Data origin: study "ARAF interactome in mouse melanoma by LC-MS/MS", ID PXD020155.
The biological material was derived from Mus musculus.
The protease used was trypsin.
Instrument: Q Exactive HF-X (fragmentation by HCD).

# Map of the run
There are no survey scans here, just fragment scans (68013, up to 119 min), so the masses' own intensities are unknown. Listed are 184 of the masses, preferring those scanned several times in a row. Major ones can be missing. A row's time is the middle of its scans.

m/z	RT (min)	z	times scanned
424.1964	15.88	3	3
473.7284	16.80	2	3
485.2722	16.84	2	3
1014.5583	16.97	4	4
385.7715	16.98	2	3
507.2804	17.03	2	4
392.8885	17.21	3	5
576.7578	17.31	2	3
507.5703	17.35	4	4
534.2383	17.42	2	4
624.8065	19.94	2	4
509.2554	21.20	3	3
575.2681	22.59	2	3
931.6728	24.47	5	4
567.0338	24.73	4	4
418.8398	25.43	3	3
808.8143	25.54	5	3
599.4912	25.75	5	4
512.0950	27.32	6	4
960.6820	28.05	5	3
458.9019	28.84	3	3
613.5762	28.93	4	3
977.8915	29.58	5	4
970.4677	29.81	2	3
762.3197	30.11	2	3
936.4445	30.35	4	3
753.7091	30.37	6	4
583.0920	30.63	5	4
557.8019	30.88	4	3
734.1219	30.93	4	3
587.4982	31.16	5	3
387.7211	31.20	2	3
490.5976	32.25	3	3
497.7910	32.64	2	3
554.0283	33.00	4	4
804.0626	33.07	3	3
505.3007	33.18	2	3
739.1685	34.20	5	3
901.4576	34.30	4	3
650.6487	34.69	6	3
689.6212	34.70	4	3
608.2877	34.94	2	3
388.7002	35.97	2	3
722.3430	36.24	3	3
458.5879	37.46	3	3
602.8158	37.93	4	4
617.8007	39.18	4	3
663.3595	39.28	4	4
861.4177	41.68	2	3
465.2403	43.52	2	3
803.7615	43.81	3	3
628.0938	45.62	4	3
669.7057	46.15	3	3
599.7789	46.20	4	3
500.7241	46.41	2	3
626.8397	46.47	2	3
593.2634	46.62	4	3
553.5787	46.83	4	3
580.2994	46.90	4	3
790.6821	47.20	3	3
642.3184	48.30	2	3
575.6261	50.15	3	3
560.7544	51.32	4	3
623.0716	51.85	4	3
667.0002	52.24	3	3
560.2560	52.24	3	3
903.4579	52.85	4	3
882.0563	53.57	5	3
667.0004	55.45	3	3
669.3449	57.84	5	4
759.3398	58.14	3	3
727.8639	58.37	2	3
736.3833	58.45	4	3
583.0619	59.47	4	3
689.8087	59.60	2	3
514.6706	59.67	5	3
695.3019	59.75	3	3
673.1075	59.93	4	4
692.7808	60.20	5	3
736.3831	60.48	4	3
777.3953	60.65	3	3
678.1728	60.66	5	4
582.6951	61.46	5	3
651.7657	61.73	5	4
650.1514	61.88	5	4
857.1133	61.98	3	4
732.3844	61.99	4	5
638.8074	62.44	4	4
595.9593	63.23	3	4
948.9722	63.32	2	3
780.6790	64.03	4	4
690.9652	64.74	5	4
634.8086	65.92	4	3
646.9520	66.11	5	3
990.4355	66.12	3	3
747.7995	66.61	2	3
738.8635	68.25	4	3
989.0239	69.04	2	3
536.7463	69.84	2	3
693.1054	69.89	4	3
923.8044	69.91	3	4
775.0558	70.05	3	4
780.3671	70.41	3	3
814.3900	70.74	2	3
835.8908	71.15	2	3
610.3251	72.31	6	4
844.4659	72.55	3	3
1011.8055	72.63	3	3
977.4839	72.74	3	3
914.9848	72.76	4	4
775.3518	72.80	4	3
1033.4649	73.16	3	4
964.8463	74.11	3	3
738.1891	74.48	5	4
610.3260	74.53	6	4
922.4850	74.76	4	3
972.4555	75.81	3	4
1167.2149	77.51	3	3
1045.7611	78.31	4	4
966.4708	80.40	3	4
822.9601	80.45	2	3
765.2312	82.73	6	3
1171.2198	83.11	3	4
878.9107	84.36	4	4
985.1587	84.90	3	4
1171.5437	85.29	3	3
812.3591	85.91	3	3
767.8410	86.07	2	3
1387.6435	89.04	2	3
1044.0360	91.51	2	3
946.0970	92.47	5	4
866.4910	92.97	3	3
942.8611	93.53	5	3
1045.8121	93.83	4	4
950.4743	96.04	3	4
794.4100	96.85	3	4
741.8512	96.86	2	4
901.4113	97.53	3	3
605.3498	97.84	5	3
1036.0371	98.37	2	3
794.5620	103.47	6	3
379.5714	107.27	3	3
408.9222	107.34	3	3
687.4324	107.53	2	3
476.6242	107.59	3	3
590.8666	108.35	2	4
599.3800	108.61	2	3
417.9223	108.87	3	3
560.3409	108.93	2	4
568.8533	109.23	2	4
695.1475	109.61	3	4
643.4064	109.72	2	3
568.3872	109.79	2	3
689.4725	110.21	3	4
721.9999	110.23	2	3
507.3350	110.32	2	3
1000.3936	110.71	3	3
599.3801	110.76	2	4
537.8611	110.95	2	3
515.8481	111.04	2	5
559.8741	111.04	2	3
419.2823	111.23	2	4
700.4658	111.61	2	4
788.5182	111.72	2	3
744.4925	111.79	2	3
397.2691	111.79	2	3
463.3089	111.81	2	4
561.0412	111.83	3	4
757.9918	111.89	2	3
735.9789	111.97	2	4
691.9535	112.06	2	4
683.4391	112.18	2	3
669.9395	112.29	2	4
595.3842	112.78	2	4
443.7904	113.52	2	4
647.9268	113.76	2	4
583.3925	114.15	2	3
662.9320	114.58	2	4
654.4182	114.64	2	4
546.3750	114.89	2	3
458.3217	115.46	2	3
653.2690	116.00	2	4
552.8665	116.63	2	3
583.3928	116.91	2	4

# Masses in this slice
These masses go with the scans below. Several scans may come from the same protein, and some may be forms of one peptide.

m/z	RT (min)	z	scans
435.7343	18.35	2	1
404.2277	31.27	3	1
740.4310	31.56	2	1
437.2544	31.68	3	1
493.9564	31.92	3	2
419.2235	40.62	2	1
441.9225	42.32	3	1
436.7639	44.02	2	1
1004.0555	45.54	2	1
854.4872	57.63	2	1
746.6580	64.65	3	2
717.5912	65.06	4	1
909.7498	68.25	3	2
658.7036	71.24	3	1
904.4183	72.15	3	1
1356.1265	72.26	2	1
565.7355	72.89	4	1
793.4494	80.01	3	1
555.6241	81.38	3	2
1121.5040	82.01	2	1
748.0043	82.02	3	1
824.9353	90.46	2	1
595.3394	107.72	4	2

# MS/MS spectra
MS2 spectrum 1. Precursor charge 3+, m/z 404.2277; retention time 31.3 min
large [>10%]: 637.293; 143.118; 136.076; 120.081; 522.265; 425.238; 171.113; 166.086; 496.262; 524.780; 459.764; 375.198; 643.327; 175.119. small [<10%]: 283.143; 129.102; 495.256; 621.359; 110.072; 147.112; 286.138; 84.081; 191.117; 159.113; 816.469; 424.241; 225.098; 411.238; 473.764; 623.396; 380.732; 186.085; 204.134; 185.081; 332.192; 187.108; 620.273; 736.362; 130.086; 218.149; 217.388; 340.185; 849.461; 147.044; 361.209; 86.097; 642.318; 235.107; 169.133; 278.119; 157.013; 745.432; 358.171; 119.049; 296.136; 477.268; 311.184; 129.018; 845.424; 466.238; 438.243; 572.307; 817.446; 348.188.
Call: VASHAVRQPVF 0.99
Protein: HECT domain E3 ubiquitin protein ligase 4 (Hectd4, E9Q2E4)
Ion assignments: 110.072 -> imm(H), 120.081 -> imm(F), 143.118 -> a2, 166.086 -> y1, 171.113 -> b2, 296.136 -> ASH internal, 361.209 -> b7^2, 425.238 -> b8^2, 438.243 -> a5, 466.238 -> b5, 473.764 -> b9^2, 477.268 -> y8^2, 745.432 -> y6, 816.469 -> y7, 849.461 -> b8

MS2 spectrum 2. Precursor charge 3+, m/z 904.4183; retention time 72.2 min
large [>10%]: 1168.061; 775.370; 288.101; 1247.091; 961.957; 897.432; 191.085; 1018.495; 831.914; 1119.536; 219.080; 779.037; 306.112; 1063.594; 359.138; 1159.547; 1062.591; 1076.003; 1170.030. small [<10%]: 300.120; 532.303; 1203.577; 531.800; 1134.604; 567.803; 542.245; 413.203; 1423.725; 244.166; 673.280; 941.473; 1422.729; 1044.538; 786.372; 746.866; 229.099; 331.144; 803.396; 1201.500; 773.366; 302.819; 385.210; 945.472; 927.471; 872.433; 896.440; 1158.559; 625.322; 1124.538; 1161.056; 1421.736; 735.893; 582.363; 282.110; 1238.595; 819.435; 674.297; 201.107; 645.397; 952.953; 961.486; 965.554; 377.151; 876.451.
Call: SMSAPSDLEMIGNEDLEFTRANQR 0.99
Protein: HECT domain E3 ubiquitin protein ligase 4 (Hectd4, E9Q2E4)
Ion assignments: 191.085 -> a2, 219.080 -> b2, 282.110 -> PSD-H2O internal, 288.101 -> b3-H2O, 300.120 -> PSD internal, 306.112 -> b3, 359.138 -> b4-H2O, 377.151 -> b4, 413.203 -> PSDL internal, 542.245 -> PSDLE internal, 567.803 -> y9^2, 625.322 -> y10^2, 746.866 -> y12^2, 775.370 -> y13^2, 831.914 -> y14^2, 897.432 -> y15^2, 952.953 -> y16-H2O^2, 961.957 -> y16^2, 1018.495 -> y17^2, 1076.003 -> y18^2, 1119.536 -> y19^2, 1134.604 -> y9, 1159.547 -> y20-NH3^2, 1168.061 -> y20^2, 1203.577 -> y21^2, 1238.595 -> y22-NH3^2, 1247.091 -> y22^2
Another precursor seems to contribute: AAASAQTSSAVETLPMMPPQSAPIQPK [z=3] - 244.166 -> y2, 582.363 -> y5, 945.472 -> b11, 1062.591 -> y10, 1421.736 -> y13

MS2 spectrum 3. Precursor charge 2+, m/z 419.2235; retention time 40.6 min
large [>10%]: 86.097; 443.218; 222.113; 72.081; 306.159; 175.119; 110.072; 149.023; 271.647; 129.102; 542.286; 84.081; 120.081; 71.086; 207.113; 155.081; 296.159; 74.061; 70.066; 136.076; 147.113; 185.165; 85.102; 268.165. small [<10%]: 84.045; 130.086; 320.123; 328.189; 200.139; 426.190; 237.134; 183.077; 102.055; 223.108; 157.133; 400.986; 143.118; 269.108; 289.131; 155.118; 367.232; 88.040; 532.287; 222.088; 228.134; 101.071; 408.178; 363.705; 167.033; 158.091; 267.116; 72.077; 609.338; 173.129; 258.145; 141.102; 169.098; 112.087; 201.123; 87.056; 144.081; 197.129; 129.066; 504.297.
Call: [-17.0265]-QALVHMR 0.99
Protein: HECT domain E3 ubiquitin protein ligase 4 (Hectd4, E9Q2E4)
Ion assignments: 72.081 -> imm(V), 84.045 -> a1, 86.097 -> imm(L/I), 101.071 -> imm(Q), 110.072 -> imm(H), 112.087 -> imm(R-NH3), 155.081 -> a2, 158.091 -> y1-NH3, 175.119 -> y1, 183.077 -> b2, 237.134 -> VH internal, 268.165 -> a3, 269.108 -> HM internal, 271.647 -> y4^2, 289.131 -> y2-NH3, 296.159 -> b3, 306.159 -> y2, 328.189 -> y5^2, 363.705 -> y6^2, 426.190 -> y3-NH3, 443.218 -> y3, 532.287 -> b5, 542.286 -> y4

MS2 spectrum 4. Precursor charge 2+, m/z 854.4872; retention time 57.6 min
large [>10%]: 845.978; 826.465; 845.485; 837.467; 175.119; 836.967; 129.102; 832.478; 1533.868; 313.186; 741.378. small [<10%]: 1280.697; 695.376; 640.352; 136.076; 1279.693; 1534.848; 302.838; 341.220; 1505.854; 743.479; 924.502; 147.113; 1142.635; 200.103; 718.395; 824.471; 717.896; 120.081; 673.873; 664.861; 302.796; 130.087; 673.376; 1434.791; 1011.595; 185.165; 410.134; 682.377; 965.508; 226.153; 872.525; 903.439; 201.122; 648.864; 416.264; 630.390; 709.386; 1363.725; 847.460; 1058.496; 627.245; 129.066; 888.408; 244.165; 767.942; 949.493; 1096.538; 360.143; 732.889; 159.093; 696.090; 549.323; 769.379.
Call: QALVHMRELLTAAVR 0.99
Protein: HECT domain E3 ubiquitin protein ligase 4 (Hectd4, E9Q2E4)
Ion assignments: 175.119 -> y1, 200.103 -> b2, 313.186 -> b3, 416.264 -> y4, 549.323 -> b5, 630.390 -> y6, 640.352 -> y11-NH3^2, 648.864 -> y11^2, 673.376 -> b12-H2O^2, 673.873 -> b12-NH3^2, 682.377 -> b12^2, 709.386 -> b13-NH3^2, 717.896 -> b13^2, 718.395 -> b13^2 13C, 743.479 -> y7, 845.485 -> p-H2O^2, 845.978 -> p-NH3^2, 872.525 -> y8, 965.508 -> b8, 1011.595 -> y9-NH3, 1142.635 -> y10-NH3, 1279.693 -> y11-NH3, 1280.697 -> y11-NH3 13C, 1363.725 -> b12, 1434.791 -> b13, 1505.854 -> a14, 1533.868 -> b14

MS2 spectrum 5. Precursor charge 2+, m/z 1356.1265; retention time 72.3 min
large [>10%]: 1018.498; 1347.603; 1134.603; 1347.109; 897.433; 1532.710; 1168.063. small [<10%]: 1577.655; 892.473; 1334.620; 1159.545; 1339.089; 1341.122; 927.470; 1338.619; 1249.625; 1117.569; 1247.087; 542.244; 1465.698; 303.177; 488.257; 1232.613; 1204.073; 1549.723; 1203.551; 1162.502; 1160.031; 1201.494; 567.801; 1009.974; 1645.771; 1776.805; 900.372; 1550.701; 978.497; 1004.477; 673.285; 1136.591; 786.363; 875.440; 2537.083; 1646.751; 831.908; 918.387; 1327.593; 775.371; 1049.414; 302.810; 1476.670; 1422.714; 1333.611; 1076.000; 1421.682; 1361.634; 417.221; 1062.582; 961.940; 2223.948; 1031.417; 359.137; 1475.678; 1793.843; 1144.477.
The same neutral mass as scan 2, at another charge and at about the same time. Shared peaks include that scan's y14^2, y15^2, y16^2, y17^2, y18^2, y20^2, y21^2 and y22^2.
Call: SMSAPSDLEMIGNEDLEFTRANQR 0.99
Protein: HECT domain E3 ubiquitin protein ligase 4 (Hectd4, E9Q2E4)
Ion assignments: 303.177 -> y2, 359.137 -> b4-H2O, 417.221 -> y3, 488.257 -> y4, 542.244 -> PSDLE internal, 673.285 -> PSDLEM internal, 775.371 -> y13^2, 831.908 -> y14^2, 875.440 -> y7-NH3, 892.473 -> y7, 897.433 -> y15^2, 900.372 -> b9-H2O, 918.387 -> b9, 961.940 -> y16^2, 1004.477 -> y8-NH3, 1009.974 -> y17-NH3^2, 1018.498 -> y17^2, 1031.417 -> b10-H2O, 1049.414 -> b10, 1076.000 -> y18^2, 1117.569 -> y9-NH3, 1134.603 -> y9, 1159.545 -> y20-NH3^2, 1162.502 -> b11, 1168.063 -> y20^2, 1203.551 -> y21^2, 1232.613 -> y10-NH3, 1247.087 -> y22^2, 1249.625 -> y10, 1347.109 -> p-H2O^2, 1347.603 -> p-NH3^2, 1361.634 -> y11-NH3, 1475.678 -> y12-NH3, 1476.670 -> y12-NH3 13C, 1532.710 -> y13-NH3, 1549.723 -> y13, 1577.655 -> b15, 1645.771 -> y14-NH3, 1776.805 -> y15-NH3, 1793.843 -> y15, 2223.948 -> b20, 2537.083 -> b23

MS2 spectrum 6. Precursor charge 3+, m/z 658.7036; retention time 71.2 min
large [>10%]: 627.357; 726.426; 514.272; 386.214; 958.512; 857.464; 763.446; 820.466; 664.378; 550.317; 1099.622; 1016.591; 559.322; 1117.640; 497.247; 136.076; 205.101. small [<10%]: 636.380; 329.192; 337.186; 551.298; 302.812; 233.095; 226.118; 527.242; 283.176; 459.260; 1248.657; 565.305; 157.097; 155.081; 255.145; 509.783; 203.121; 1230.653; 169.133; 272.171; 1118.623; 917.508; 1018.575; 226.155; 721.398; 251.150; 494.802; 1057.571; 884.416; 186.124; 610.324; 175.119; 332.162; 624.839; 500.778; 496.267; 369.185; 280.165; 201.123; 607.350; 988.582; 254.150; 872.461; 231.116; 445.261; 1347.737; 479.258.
Call: VGGVTHLVGPVTMVLQGGPR 0.99
Protein: HECT domain E3 ubiquitin protein ligase 4 (Hectd4, E9Q2E4)
Ion assignments: 155.081 -> GP internal, 157.097 -> b2, 175.119 -> y1, 186.124 -> a3, 201.123 -> VT internal, 203.121 -> MV-CO internal, 205.101 -> TM-CO internal, 231.116 -> MV internal, 233.095 -> TM internal, 251.150 -> HL internal, 254.150 -> VGP internal, 255.145 -> y2-NH3, 272.171 -> y2, 329.192 -> y3, 332.162 -> VTM internal, 369.185 -> y4-NH3, 386.214 -> y4, 459.260 -> b10^2, 497.247 -> y5-NH3, 514.272 -> y5, 550.317 -> b12-H2O^2, 551.298 -> b6, 559.322 -> b12^2, 610.324 -> y6-NH3, 624.839 -> b13^2, 627.357 -> y6, 636.380 -> a7, 664.378 -> b7, 726.426 -> y7, 763.446 -> b8, 820.466 -> b9, 857.464 -> y8, 917.508 -> b10, 958.512 -> y9, 1016.591 -> b11, 1057.571 -> y10, 1099.622 -> b12-H2O, 1117.640 -> b12, 1230.653 -> b13-H2O, 1248.657 -> b13, 1347.737 -> b14

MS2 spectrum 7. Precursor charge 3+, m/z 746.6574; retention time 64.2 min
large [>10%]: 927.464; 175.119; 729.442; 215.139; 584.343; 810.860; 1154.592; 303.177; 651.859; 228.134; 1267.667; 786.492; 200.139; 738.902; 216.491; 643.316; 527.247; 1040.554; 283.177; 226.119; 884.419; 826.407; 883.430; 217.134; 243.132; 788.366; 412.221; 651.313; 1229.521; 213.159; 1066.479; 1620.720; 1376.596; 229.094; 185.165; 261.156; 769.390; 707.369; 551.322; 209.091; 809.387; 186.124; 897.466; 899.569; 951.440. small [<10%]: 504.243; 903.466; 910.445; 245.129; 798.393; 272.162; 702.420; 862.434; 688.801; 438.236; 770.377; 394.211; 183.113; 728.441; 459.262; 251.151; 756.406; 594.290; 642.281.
Call: LENNM[+15.9949]PFFYDYHFNENK 0.99
Protein: HECT domain E3 ubiquitin protein ligase 4 (Hectd4, E9Q2E4)
Ion assignments: 215.139 -> a2, 243.132 -> b2, 261.156 -> y2, 504.243 -> y4, 651.313 -> y5, 688.801 -> y10^2, 788.366 -> y6, 810.860 -> y12^2, 951.440 -> y7, 1066.479 -> y8, 1229.521 -> y9, 1376.596 -> y10, 1620.720 -> y12

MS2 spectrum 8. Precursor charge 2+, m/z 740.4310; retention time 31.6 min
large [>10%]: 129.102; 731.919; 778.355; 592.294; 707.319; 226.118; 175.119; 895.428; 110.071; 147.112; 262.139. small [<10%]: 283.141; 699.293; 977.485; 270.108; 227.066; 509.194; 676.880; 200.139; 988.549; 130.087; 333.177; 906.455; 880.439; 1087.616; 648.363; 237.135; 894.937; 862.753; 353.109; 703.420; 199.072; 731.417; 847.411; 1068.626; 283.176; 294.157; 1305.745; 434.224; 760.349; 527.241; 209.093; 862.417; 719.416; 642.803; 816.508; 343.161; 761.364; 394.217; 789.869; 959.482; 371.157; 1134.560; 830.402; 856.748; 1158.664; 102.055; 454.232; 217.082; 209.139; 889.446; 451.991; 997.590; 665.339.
Call: VASHAVRQPVFLR 0.60; else none of these 0.40
Protein: HECT domain E3 ubiquitin protein ligase 4 (Hectd4, E9Q2E4), if the peptide is right
Ion assignments: 110.071 -> imm(H), 175.119 -> y1, 731.417 -> p-H2O^2, 731.919 -> p-NH3^2, 997.590 -> y8-NH3, 1068.626 -> y9-NH3, 1305.745 -> b12
Another precursor seems to contribute: KGHAVGDIPGVRFK [z=2] - 147.112 -> y1, 394.217 -> b4, 665.339 -> b7, 816.508 -> y7, 1158.664 -> y11

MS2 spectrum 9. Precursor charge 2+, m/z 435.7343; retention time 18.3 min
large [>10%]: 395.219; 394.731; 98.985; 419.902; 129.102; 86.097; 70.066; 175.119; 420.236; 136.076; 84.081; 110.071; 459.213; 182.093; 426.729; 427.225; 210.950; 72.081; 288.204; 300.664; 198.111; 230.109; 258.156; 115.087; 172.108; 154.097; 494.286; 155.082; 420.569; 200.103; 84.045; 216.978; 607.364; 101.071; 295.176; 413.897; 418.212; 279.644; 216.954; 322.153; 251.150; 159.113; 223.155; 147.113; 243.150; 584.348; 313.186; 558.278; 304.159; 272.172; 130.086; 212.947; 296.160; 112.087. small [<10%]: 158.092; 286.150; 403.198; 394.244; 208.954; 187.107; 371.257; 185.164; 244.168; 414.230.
Compared with scan 4, the neutral mass is about 837.51 Da lighter. The peaks in common include that scan's b2, b3 and y1.
Call: QALVHM[+15.9949]R 0.99
Protein: HECT domain E3 ubiquitin protein ligase 4 (Hectd4, E9Q2E4)
Ion assignments: 72.081 -> imm(V), 84.045 -> imm(Q-NH3), 86.097 -> imm(L/I), 101.071 -> a1, 110.071 -> imm(H), 112.087 -> imm(R-NH3), 158.092 -> y1-NH3, 172.108 -> a2, 175.119 -> y1, 182.093 -> b2-H2O, 200.103 -> b2, 258.156 -> y2-CH4SO, 279.644 -> y4^2, 295.176 -> b3-H2O, 296.160 -> b3-NH3, 313.186 -> b3, 322.153 -> y2, 394.244 -> b4-H2O, 426.729 -> p-H2O^2, 427.225 -> p-NH3^2, 459.213 -> y3, 494.286 -> y4-CH4SO, 558.278 -> y4, 607.364 -> y5-CH4SO

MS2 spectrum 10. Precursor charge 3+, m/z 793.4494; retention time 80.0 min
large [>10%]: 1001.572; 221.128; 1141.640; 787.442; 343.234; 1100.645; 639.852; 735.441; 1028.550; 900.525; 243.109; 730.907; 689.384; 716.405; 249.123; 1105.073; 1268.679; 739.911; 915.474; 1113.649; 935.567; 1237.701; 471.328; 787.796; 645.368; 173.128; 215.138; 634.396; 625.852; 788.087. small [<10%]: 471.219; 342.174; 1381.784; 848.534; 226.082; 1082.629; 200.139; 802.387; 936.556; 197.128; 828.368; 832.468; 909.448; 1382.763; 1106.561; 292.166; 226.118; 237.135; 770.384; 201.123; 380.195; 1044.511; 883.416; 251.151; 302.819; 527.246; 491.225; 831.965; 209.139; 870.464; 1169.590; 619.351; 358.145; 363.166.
Call: SLMNRAELLLHVTIAAQAGLTR 0.99
Protein: HECT domain E3 ubiquitin protein ligase 4 (Hectd4, E9Q2E4)
Ion assignments: 173.128 -> a2, 197.128 -> TI-H2O internal, 201.123 -> b2, 209.139 -> HV-CO internal, 215.138 -> TI internal, 237.135 -> HV internal, 251.151 -> LH internal, 342.174 -> AAQA internal, 619.351 -> y12^2, 639.852 -> b11^2, 645.368 -> y6, 689.384 -> b12^2, 716.405 -> y7, 730.907 -> b13-H2O^2, 739.911 -> b13^2, 787.442 -> y8, 802.387 -> b7, 831.965 -> b15^2, 832.468 -> b15^2 13C, 900.525 -> y9, 915.474 -> b8, 1001.572 -> y10, 1028.550 -> b9, 1082.629 -> y11-H2O, 1100.645 -> y11, 1113.649 -> a10, 1141.640 -> b10, 1237.701 -> y12

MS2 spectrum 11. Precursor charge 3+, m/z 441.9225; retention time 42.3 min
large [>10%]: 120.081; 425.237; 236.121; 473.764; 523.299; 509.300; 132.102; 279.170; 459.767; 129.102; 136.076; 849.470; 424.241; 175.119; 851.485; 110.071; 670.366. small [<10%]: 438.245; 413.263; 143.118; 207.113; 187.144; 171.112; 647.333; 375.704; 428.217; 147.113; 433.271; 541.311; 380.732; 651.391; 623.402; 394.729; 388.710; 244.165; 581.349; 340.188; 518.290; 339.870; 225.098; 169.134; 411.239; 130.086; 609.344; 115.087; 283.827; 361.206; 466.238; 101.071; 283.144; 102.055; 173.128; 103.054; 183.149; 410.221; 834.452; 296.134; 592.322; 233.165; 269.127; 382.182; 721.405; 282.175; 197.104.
Relative to scan 1, this peptide measures about 113.08 Da heavier. The peaks in common include that scan's b2, b5, b7^2, b8, b8^2 and b9^2. Shifted by that mass: that scan's y1 to 279.170 (y2 here).
Call: VASHAVRQPVFL 0.99
Protein: HECT domain E3 ubiquitin protein ligase 4 (Hectd4, E9Q2E4)
Ion assignments: 101.071 -> imm(Q), 110.071 -> imm(H), 120.081 -> imm(F), 132.102 -> y1, 143.118 -> a2, 171.112 -> b2, 197.104 -> SH-CO internal, 225.098 -> SH internal, 279.170 -> y2, 296.134 -> ASH internal, 361.206 -> b7^2, 425.237 -> b8^2, 438.245 -> a5, 466.238 -> b5, 473.764 -> b9^2, 523.299 -> b10^2, 721.405 -> b7, 849.470 -> b8

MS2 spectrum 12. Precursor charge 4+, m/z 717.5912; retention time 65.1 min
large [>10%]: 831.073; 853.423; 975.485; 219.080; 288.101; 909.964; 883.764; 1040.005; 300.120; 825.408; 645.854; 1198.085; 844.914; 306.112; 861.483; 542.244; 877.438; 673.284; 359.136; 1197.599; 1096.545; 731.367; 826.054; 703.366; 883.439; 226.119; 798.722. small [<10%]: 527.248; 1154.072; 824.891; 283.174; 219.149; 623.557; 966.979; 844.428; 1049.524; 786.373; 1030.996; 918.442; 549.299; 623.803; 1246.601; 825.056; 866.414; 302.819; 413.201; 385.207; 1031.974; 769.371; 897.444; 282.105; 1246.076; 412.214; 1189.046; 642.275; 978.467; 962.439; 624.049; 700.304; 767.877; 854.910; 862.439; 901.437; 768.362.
Against scan 5, the neutral mass is about 156.10 Da heavier. Moved by the same mass, divided by the ion's charge: scan 5's y13^2 to 853.423 (y14^2 here), y14^2 to 909.964 (y15^2 here), y15^2 to 975.485 (y16^2 here), y16^2 to 1040.005 (y17^2 here), y17^2 to 1096.545 (y18^2 here).
Call: SMSAPSDLEMIGNEDLEFTRANQRR 0.99
Protein: HECT domain E3 ubiquitin protein ligase 4 (Hectd4, E9Q2E4)
Ion assignments: 219.080 -> b2, 288.101 -> b3-H2O, 300.120 -> PSD internal, 306.112 -> b3, 359.136 -> b4-H2O, 413.201 -> PSDL internal, 542.244 -> PSDLE internal, 645.854 -> y10^2, 673.284 -> PSDLEM internal, 703.366 -> y11^2, 731.367 -> y18^3, 798.722 -> y20^3, 831.073 -> y21^3, 844.914 -> y14-NH3^2, 853.423 -> y14^2, 883.764 -> y23^3, 909.964 -> y15^2, 966.979 -> y16-NH3^2, 975.485 -> y16^2, 1030.996 -> y17-H2O^2, 1040.005 -> y17^2, 1096.545 -> y18^2, 1154.072 -> y19^2

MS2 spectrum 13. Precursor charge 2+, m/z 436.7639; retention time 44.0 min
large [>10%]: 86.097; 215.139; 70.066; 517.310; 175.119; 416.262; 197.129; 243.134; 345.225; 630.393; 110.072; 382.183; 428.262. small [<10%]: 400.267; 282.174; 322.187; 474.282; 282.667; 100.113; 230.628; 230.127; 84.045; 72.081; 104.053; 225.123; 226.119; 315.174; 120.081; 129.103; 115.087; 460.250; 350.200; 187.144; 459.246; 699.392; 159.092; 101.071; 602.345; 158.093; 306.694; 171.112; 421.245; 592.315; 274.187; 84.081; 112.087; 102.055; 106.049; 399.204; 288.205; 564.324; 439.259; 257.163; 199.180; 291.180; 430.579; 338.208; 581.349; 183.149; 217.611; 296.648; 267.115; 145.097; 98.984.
Compared with scan 4, the neutral mass is about 835.45 Da lighter. Recurring here: that scan's y1, y4 and y6.
Call: ELLTAAVR 0.99
Protein: HECT domain E3 ubiquitin protein ligase 4 (Hectd4, E9Q2E4)
Ion assignments: 72.081 -> imm(V), 84.045 -> imm(E-H2O), 86.097 -> imm(L/I), 102.055 -> a1, 112.087 -> imm(R-NH3), 158.093 -> y1-NH3, 171.112 -> AV internal, 175.119 -> y1, 215.139 -> a2, 225.123 -> b2-H2O, 243.134 -> b2, 257.163 -> y2-NH3, 274.187 -> y2, 306.694 -> y6-H2O^2, 338.208 -> b3-H2O, 345.225 -> y3, 416.262 -> y4, 439.259 -> b4-H2O, 517.310 -> y5, 630.393 -> y6

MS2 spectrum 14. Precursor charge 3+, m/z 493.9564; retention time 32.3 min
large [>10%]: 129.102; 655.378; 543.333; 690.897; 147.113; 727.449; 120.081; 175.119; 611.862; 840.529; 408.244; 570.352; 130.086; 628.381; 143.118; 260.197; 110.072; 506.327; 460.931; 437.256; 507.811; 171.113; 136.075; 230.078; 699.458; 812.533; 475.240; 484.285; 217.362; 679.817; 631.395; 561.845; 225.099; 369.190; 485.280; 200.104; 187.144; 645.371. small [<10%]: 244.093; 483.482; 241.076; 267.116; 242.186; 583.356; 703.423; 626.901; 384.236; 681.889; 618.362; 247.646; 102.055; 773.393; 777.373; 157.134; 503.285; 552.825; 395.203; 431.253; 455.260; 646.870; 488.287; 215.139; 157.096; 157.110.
Call: VASHAVRQPVFLR 0.99
Protein: HECT domain E3 ubiquitin protein ligase 4 (Hectd4, E9Q2E4)
Ion assignments: 110.072 -> imm(H), 120.081 -> imm(F), 143.118 -> a2, 157.110 -> y1-H2O, 171.113 -> b2, 175.119 -> y1, 384.236 -> VRQ internal, 395.203 -> b4, 408.244 -> y10^3, 437.256 -> y11^3, 460.931 -> y12^3, 507.811 -> y8^2, 543.333 -> y9^2, 611.862 -> y10^2, 631.395 -> y5, 646.870 -> y11-NH3^2, 655.378 -> y11^2, 681.889 -> y12-H2O^2, 690.897 -> y12^2

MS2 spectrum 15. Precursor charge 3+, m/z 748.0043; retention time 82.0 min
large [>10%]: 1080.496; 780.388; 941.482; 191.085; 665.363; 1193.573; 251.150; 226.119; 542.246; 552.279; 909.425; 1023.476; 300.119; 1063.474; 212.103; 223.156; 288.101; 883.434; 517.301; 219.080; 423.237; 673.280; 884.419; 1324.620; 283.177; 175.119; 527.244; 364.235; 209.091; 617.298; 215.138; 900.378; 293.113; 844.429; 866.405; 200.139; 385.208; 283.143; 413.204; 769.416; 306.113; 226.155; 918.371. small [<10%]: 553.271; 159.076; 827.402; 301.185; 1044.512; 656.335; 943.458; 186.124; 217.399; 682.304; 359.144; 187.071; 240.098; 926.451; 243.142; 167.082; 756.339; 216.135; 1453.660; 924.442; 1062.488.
Against scan 2, the neutral mass is about 469.24 Da lighter. Recurring here: scan 2's b2 and b3. Moved by the same mass: that scan's y9 to 665.363 (y5 here).
Call: SMSAPSDLEMIGNEDLEFTR 0.99
Protein: HECT domain E3 ubiquitin protein ligase 4 (Hectd4, E9Q2E4)
Ion assignments: 159.076 -> SA internal, 175.119 -> y1, 191.085 -> a2, 219.080 -> b2, 288.101 -> b3-H2O, 300.119 -> PSD internal, 306.113 -> b3, 359.144 -> b4-H2O, 413.204 -> PSDL internal, 423.237 -> y3, 542.246 -> PSDLE internal, 552.279 -> y4, 665.363 -> y5, 780.388 -> y6, 900.378 -> b9-H2O, 909.425 -> y7, 1023.476 -> y8, 1062.488 -> y9-H2O, 1063.474 -> y9-NH3, 1080.496 -> y9, 1193.573 -> y10, 1324.620 -> y11, 1453.660 -> y12

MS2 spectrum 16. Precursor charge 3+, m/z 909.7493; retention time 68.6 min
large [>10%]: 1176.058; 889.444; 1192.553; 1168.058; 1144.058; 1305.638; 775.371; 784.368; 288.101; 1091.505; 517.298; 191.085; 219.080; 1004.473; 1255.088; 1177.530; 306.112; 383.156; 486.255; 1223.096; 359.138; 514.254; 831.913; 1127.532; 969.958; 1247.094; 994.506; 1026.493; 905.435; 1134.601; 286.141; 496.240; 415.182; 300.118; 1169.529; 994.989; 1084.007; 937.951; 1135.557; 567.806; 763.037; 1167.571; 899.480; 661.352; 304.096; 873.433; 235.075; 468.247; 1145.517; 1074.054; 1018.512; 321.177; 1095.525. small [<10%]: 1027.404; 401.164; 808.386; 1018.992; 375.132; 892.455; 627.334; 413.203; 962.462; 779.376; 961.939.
Against scan 5, this peptide measures about 15.99 Da heavier. Shared peaks include that scan's y9, y13^2 and y14^2. Moved by the same mass, divided by the ion's charge: scan 5's y15^2 to 905.435, y17^2 to 1026.493, y18^2 to 1084.007, y20^2 to 1176.058, y22^2 to 1255.088.
Call: SMSAPSDLEM[+15.9949]IGNEDLEFTRANQR 0.90
Protein: HECT domain E3 ubiquitin protein ligase 4 (Hectd4, E9Q2E4)
Ion assignments: 191.085 -> a2, 219.080 -> b2, 288.101 -> b3-H2O, 300.118 -> PSD internal, 306.112 -> b3, 359.138 -> b4-H2O, 413.203 -> PSDL internal, 567.806 -> y9^2, 627.334 -> y5-NH3, 775.371 -> y13^2, 831.913 -> y14^2, 873.433 -> y15-CH4SO^2, 905.435 -> y15^2, 937.951 -> y16-CH4SO^2, 969.958 -> y16^2, 1026.493 -> y17^2, 1084.007 -> y18^2, 1095.525 -> y19-CH4SO^2, 1127.532 -> y19^2, 1134.601 -> y9, 1144.058 -> y20-CH4SO^2, 1176.058 -> y20^2, 1255.088 -> y22^2
Another precursor seems to contribute: EVDGLLTSDPMGSPVSSK [z=2] - 321.177 -> y3, 401.164 -> b4, 514.254 -> b5, 517.298 -> y5, 661.352 -> y7, 889.444 -> y9, 1004.473 -> y10, 1091.505 -> y11, 1192.553 -> y12, 1305.638 -> y13

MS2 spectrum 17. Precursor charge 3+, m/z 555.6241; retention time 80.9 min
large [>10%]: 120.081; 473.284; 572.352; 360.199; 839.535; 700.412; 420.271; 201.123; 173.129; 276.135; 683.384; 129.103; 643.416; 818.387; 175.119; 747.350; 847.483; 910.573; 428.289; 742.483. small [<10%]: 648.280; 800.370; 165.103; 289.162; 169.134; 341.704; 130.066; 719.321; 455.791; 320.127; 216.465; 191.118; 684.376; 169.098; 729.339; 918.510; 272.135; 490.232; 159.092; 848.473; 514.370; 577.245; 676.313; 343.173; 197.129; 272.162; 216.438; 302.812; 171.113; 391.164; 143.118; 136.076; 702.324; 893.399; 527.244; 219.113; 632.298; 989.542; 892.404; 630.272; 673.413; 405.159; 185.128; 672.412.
Call: VATM[+15.9949]AWAAFQVLANR 0.99
Protein: HECT domain E3 ubiquitin protein ligase 4 (Hectd4, E9Q2E4)
Ion assignments: 120.081 -> imm(F), 143.118 -> a2, 159.092 -> imm(W), 171.113 -> b2, 175.119 -> y1, 185.128 -> LA internal, 191.118 -> AF-CO internal, 219.113 -> AF internal, 272.135 -> y2-NH3, 272.162 -> b3, 276.135 -> FQ internal, 289.162 -> y2, 320.127 -> ATM[+15.9949] internal, 343.173 -> y3-NH3, 360.199 -> y3, 391.164 -> ATM[+15.9949]A internal, 405.159 -> M[+15.9949]AW internal, 473.284 -> y4, 490.232 -> b5, 572.352 -> y5, 676.313 -> b6, 683.384 -> y6-NH3, 700.412 -> y6, 729.339 -> b7-H2O, 747.350 -> b7, 800.370 -> b8-H2O, 818.387 -> b8, 847.483 -> y7, 918.510 -> y8

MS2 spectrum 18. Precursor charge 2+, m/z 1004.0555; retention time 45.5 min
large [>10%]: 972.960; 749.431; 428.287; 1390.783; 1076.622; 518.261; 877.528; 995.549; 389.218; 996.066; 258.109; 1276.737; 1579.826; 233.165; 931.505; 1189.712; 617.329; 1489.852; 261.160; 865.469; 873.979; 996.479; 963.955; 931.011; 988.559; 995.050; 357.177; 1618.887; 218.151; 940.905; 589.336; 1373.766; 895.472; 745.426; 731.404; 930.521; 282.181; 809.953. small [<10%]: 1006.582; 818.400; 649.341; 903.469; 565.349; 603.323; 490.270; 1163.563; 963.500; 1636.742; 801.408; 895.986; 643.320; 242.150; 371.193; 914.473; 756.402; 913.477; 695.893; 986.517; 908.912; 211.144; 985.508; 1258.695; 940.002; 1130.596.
Call: FLQEVNSLAQKPSHPLAK 0.99
Protein: HECT domain E3 ubiquitin protein ligase 4 (Hectd4, E9Q2E4)
Ion assignments: 211.144 -> PL internal, 218.151 -> y2, 233.165 -> a2, 242.150 -> LQ internal, 258.109 -> QE internal, 261.160 -> b2, 282.181 -> PLA internal, 357.177 -> QEV internal, 371.193 -> LQE internal, 389.218 -> b3, 428.287 -> y4, 490.270 -> a4, 518.261 -> b4, 565.349 -> y5, 589.336 -> a5, 603.323 -> PSHPLA internal, 617.329 -> b5, 695.893 -> y13^2, 745.426 -> y14^2, 749.431 -> y7, 809.953 -> y15^2, 818.400 -> b7, 865.469 -> y16-NH3^2, 873.979 -> y16^2, 877.528 -> y8, 913.477 -> b8-H2O, 914.473 -> b8-NH3, 930.521 -> y17^2, 931.011 -> b17^2, 931.505 -> b17^2 13C, 985.508 -> b9-NH3, 986.517 -> b9-NH3 13C, 988.559 -> y9-NH3, 995.050 -> p-H2O^2, 995.549 -> p-NH3^2, 1076.622 -> y10, 1130.596 -> b10, 1189.712 -> y11, 1276.737 -> y12, 1373.766 -> y13-NH3, 1390.783 -> y13, 1489.852 -> y14, 1579.826 -> b14, 1618.887 -> y15

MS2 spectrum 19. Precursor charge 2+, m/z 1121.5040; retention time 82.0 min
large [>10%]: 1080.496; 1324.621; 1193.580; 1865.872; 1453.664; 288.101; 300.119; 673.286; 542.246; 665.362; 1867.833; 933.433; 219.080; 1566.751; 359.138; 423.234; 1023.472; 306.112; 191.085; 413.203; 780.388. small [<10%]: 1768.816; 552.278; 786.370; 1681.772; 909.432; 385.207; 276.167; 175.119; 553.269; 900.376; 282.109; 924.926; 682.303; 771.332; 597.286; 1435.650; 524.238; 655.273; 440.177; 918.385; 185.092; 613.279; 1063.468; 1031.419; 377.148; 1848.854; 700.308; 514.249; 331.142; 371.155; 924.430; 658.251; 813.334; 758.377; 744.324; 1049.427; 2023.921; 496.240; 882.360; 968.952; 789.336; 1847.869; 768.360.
The same neutral mass as scan 15, in a different charge state and at about the same time. The peaks in common include that scan's y5, y6, y7, y8, y9, y10, y11 and y12.
Call: SMSAPSDLEMIGNEDLEFTR 0.99
Protein: HECT domain E3 ubiquitin protein ligase 4 (Hectd4, E9Q2E4)
Ion assignments: 175.119 -> y1, 185.092 -> PS internal, 191.085 -> a2, 219.080 -> b2, 276.167 -> y2, 282.109 -> PSD-H2O internal, 288.101 -> b3-H2O, 300.119 -> PSD internal, 306.112 -> b3, 359.138 -> b4-H2O, 371.155 -> APSD internal, 377.148 -> b4, 413.203 -> PSDL internal, 423.234 -> y3, 542.246 -> PSDLE internal, 552.278 -> y4, 658.251 -> b7-H2O, 665.362 -> y5, 673.286 -> PSDLEM internal, 771.332 -> b8-H2O, 780.388 -> y6, 900.376 -> b9-H2O, 909.432 -> y7, 918.385 -> b9, 924.430 -> y16-H2O^2, 924.926 -> y16-NH3^2, 933.433 -> y16^2, 968.952 -> y17^2, 1023.472 -> y8, 1031.419 -> b10-H2O, 1049.427 -> b10, 1063.468 -> y9-NH3, 1080.496 -> y9, 1193.580 -> y10, 1324.621 -> y11, 1435.650 -> y12-H2O, 1453.664 -> y12, 1566.751 -> y13, 1681.772 -> y14, 1768.816 -> y15, 1865.872 -> y16, 2023.921 -> y18

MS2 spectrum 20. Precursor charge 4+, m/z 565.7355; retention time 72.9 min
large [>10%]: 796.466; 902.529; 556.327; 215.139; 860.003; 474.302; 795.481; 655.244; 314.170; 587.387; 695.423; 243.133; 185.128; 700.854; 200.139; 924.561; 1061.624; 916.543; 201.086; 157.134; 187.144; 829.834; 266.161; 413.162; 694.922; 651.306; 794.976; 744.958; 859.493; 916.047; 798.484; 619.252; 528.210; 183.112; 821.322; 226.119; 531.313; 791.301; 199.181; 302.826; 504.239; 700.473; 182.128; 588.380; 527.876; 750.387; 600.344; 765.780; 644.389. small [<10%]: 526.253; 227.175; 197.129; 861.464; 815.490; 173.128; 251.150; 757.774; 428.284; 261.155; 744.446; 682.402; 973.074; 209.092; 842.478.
Call: LENNMPFFYDYHFNENK plus a potassium ion in place of a proton (+37.956 Da), site not determined 0.40; else none of these 0.60
Protein: HECT domain E3 ubiquitin protein ligase 4 (Hectd4, E9Q2E4), if the peptide is right
Ion assignments: 215.139 -> a2, 243.133 -> b2, 261.155 -> y2, 504.239 -> y4, 651.306 -> y5, 821.322 -> y12-NH3^2, 829.834 -> y12^2

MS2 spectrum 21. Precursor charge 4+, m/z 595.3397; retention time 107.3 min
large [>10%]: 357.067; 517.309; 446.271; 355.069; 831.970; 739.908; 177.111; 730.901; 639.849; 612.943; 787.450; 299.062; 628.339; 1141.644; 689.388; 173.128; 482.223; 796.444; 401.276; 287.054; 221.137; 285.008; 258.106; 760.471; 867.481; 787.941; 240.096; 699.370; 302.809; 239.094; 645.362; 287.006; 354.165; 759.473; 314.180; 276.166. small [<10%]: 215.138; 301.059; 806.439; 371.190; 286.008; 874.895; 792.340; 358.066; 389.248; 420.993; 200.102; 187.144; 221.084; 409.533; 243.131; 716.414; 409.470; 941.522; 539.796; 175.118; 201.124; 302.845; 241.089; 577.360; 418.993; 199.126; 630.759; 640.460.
The same neutral mass as scan 10, in a different charge state, but 27 min later. Recurring here: that scan's b10, b11^2, b12^2, b13^2, b15^2, y6, y7 and y8.
Call: SLMNRAELLLHVTIAAQAGLTR 0.99
Protein: HECT domain E3 ubiquitin protein ligase 4 (Hectd4, E9Q2E4)
Ion assignments: 173.128 -> a2, 175.118 -> y1, 187.144 -> TI-CO internal, 200.102 -> AQ internal, 201.124 -> b2, 215.138 -> TI internal, 276.166 -> y2, 314.180 -> y6-H2O^2, 389.248 -> y3, 446.271 -> y4, 517.309 -> y5, 628.339 -> y6-NH3, 639.849 -> b11^2, 645.362 -> y6, 689.388 -> b12^2, 699.370 -> y7-NH3, 716.414 -> y7, 730.901 -> b13-H2O^2, 739.908 -> b13^2, 787.450 -> y8, 787.941 -> b14-NH3^2, 796.444 -> b14^2, 831.970 -> b15^2, 867.481 -> b16^2, 1141.644 -> b10

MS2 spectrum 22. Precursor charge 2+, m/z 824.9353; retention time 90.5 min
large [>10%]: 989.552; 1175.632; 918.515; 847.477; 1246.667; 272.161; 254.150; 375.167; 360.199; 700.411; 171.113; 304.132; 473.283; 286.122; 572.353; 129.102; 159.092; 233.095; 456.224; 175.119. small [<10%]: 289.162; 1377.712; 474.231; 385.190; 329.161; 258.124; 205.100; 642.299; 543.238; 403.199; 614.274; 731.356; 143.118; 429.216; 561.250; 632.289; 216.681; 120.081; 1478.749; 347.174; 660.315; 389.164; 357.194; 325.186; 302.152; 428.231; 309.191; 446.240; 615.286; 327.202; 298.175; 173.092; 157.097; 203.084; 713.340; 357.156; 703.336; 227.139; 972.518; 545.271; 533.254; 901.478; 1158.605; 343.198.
Compared with scan 17, the neutral mass is about 15.99 Da lighter. The peaks in common include scan 17's y1, y2, y3, y4, y5, y6, y7 and y8. Moved by the same mass: that scan's b5 to 474.231, b6 to 660.315, b7 to 731.356.
Call: VATMAWAAFQVLANR 0.99
Protein: HECT domain E3 ubiquitin protein ligase 4 (Hectd4, E9Q2E4)
Ion assignments: 120.081 -> imm(F), 143.118 -> a2, 159.092 -> imm(W), 171.113 -> b2, 173.092 -> AT internal, 175.119 -> y1, 203.084 -> MA internal, 205.100 -> TM-CO internal, 233.095 -> TM internal, 254.150 -> b3-H2O, 258.124 -> AW internal, 272.161 -> b3, 286.122 -> ATM-H2O internal, 289.162 -> y2, 304.132 -> ATM internal, 329.161 -> AWA internal, 347.174 -> AFQ internal, 360.199 -> y3, 375.167 -> ATMA internal, 385.190 -> b4-H2O, 389.164 -> MAW internal, 403.199 -> b4, 446.240 -> a5, 456.224 -> b5-H2O, 473.283 -> y4, 474.231 -> b5, 572.353 -> y5, 642.299 -> b6-H2O, 660.315 -> b6, 700.411 -> y6, 713.340 -> b7-H2O, 731.356 -> b7, 847.477 -> y7, 901.478 -> y8-NH3, 918.515 -> y8, 972.518 -> y9-NH3, 989.552 -> y9, 1158.605 -> y10-NH3, 1175.632 -> y10, 1246.667 -> y11, 1377.712 -> y12, 1478.749 -> y13

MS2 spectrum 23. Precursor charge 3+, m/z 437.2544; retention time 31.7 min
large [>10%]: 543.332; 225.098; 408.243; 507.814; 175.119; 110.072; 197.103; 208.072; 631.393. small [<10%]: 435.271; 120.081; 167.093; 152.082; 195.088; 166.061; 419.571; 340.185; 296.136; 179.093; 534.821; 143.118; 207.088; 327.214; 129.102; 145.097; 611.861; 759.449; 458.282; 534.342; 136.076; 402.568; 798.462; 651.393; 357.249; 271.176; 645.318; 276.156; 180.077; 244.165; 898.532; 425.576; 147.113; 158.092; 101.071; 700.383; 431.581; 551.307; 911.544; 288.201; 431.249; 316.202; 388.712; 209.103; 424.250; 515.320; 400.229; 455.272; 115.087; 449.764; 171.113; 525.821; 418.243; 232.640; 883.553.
Compared with scan 14, this peptide measures about 170.11 Da lighter. Recurring here: that scan's y1, y5, y8^2, y9^2, y10^2 and y10^3. Shifted by that mass: that scan's b4 to 225.098 (b2 here).
Call: SHAVRQPVFLR 0.99
Protein: HECT domain E3 ubiquitin protein ligase 4 (Hectd4, E9Q2E4)
Ion assignments: 101.071 -> imm(Q), 110.072 -> imm(H), 120.081 -> imm(F), 143.118 -> AV-CO internal, 158.092 -> y1-NH3, 171.113 -> AV internal, 175.119 -> y1, 197.103 -> a2, 207.088 -> b2-H2O, 209.103 -> HA internal, 225.098 -> b2, 271.176 -> y2-NH3, 276.156 -> b5^2, 288.201 -> y2, 296.136 -> b3, 316.202 -> y5^2, 327.214 -> AVR internal, 340.185 -> b6^2, 388.712 -> b7^2, 408.243 -> y10^3, 418.243 -> y3-NH3, 431.249 -> p-H2O^3, 431.581 -> p-NH3^3, 435.271 -> y3, 449.764 -> y7-NH3^2, 455.272 -> AVRQ internal, 458.282 -> y7^2, 507.814 -> y8^2, 534.342 -> y4, 534.821 -> y9-NH3^2, 543.332 -> y9^2, 551.307 -> b5, 611.861 -> y10^2, 631.393 -> y5, 759.449 -> y6, 898.532 -> y7-NH3

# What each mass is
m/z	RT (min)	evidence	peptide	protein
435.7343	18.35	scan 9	QALVHM[+15.9949]R	Hectd4
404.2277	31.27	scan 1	VASHAVRQPVF	Hectd4
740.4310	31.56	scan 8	VASHAVRQPVFLR (uncertain)	Hectd4, if the peptide is right
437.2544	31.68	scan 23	SHAVRQPVFLR	Hectd4
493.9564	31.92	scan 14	VASHAVRQPVFLR	Hectd4
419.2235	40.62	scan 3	[-17.0265]-QALVHMR	Hectd4
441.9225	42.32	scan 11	VASHAVRQPVFL	Hectd4
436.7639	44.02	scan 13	ELLTAAVR	Hectd4
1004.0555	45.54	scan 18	FLQEVNSLAQKPSHPLAK	Hectd4
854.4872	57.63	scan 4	QALVHMRELLTAAVR	Hectd4
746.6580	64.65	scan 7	LENNM[+15.9949]PFFYDYHFNENK	Hectd4
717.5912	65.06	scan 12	SMSAPSDLEMIGNEDLEFTRANQRR	Hectd4
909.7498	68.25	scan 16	SMSAPSDLEM[+15.9949]IGNEDLEFTRANQR	Hectd4
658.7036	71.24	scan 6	VGGVTHLVGPVTMVLQGGPR	Hectd4
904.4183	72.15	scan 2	SMSAPSDLEMIGNEDLEFTRANQR	Hectd4
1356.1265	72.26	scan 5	SMSAPSDLEMIGNEDLEFTRANQR	Hectd4
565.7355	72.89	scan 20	LENNMPFFYDYHFNENK with a potassium ion in place of a proton (+37.956 Da) (unlocalised) (only a guess)	Hectd4, if the peptide is right
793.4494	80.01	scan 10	SLMNRAELLLHVTIAAQAGLTR	Hectd4
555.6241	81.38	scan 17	VATM[+15.9949]AWAAFQVLANR	Hectd4
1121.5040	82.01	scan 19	SMSAPSDLEMIGNEDLEFTR	Hectd4
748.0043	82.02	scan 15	SMSAPSDLEMIGNEDLEFTR	Hectd4
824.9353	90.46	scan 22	VATMAWAAFQVLANR	Hectd4
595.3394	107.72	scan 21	SLMNRAELLLHVTIAAQAGLTR	Hectd4

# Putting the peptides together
- Scans 1, 2, 3, 4, 5, 6, 7, 9, 10, 11, 12, 13, 14, 15, 16, 17, 18, 19, 21, 22 and 23: 15 peptides of HECT domain E3 ubiquitin protein ligase 4 (Hectd4, E9Q2E4). These scans cover residues 1403-1419, 1450-1467, 1474-1495, 1515-1552, 1620-1654 and 1742-1756 of its 4418 residues. Scans 8 and 20 may belong here too.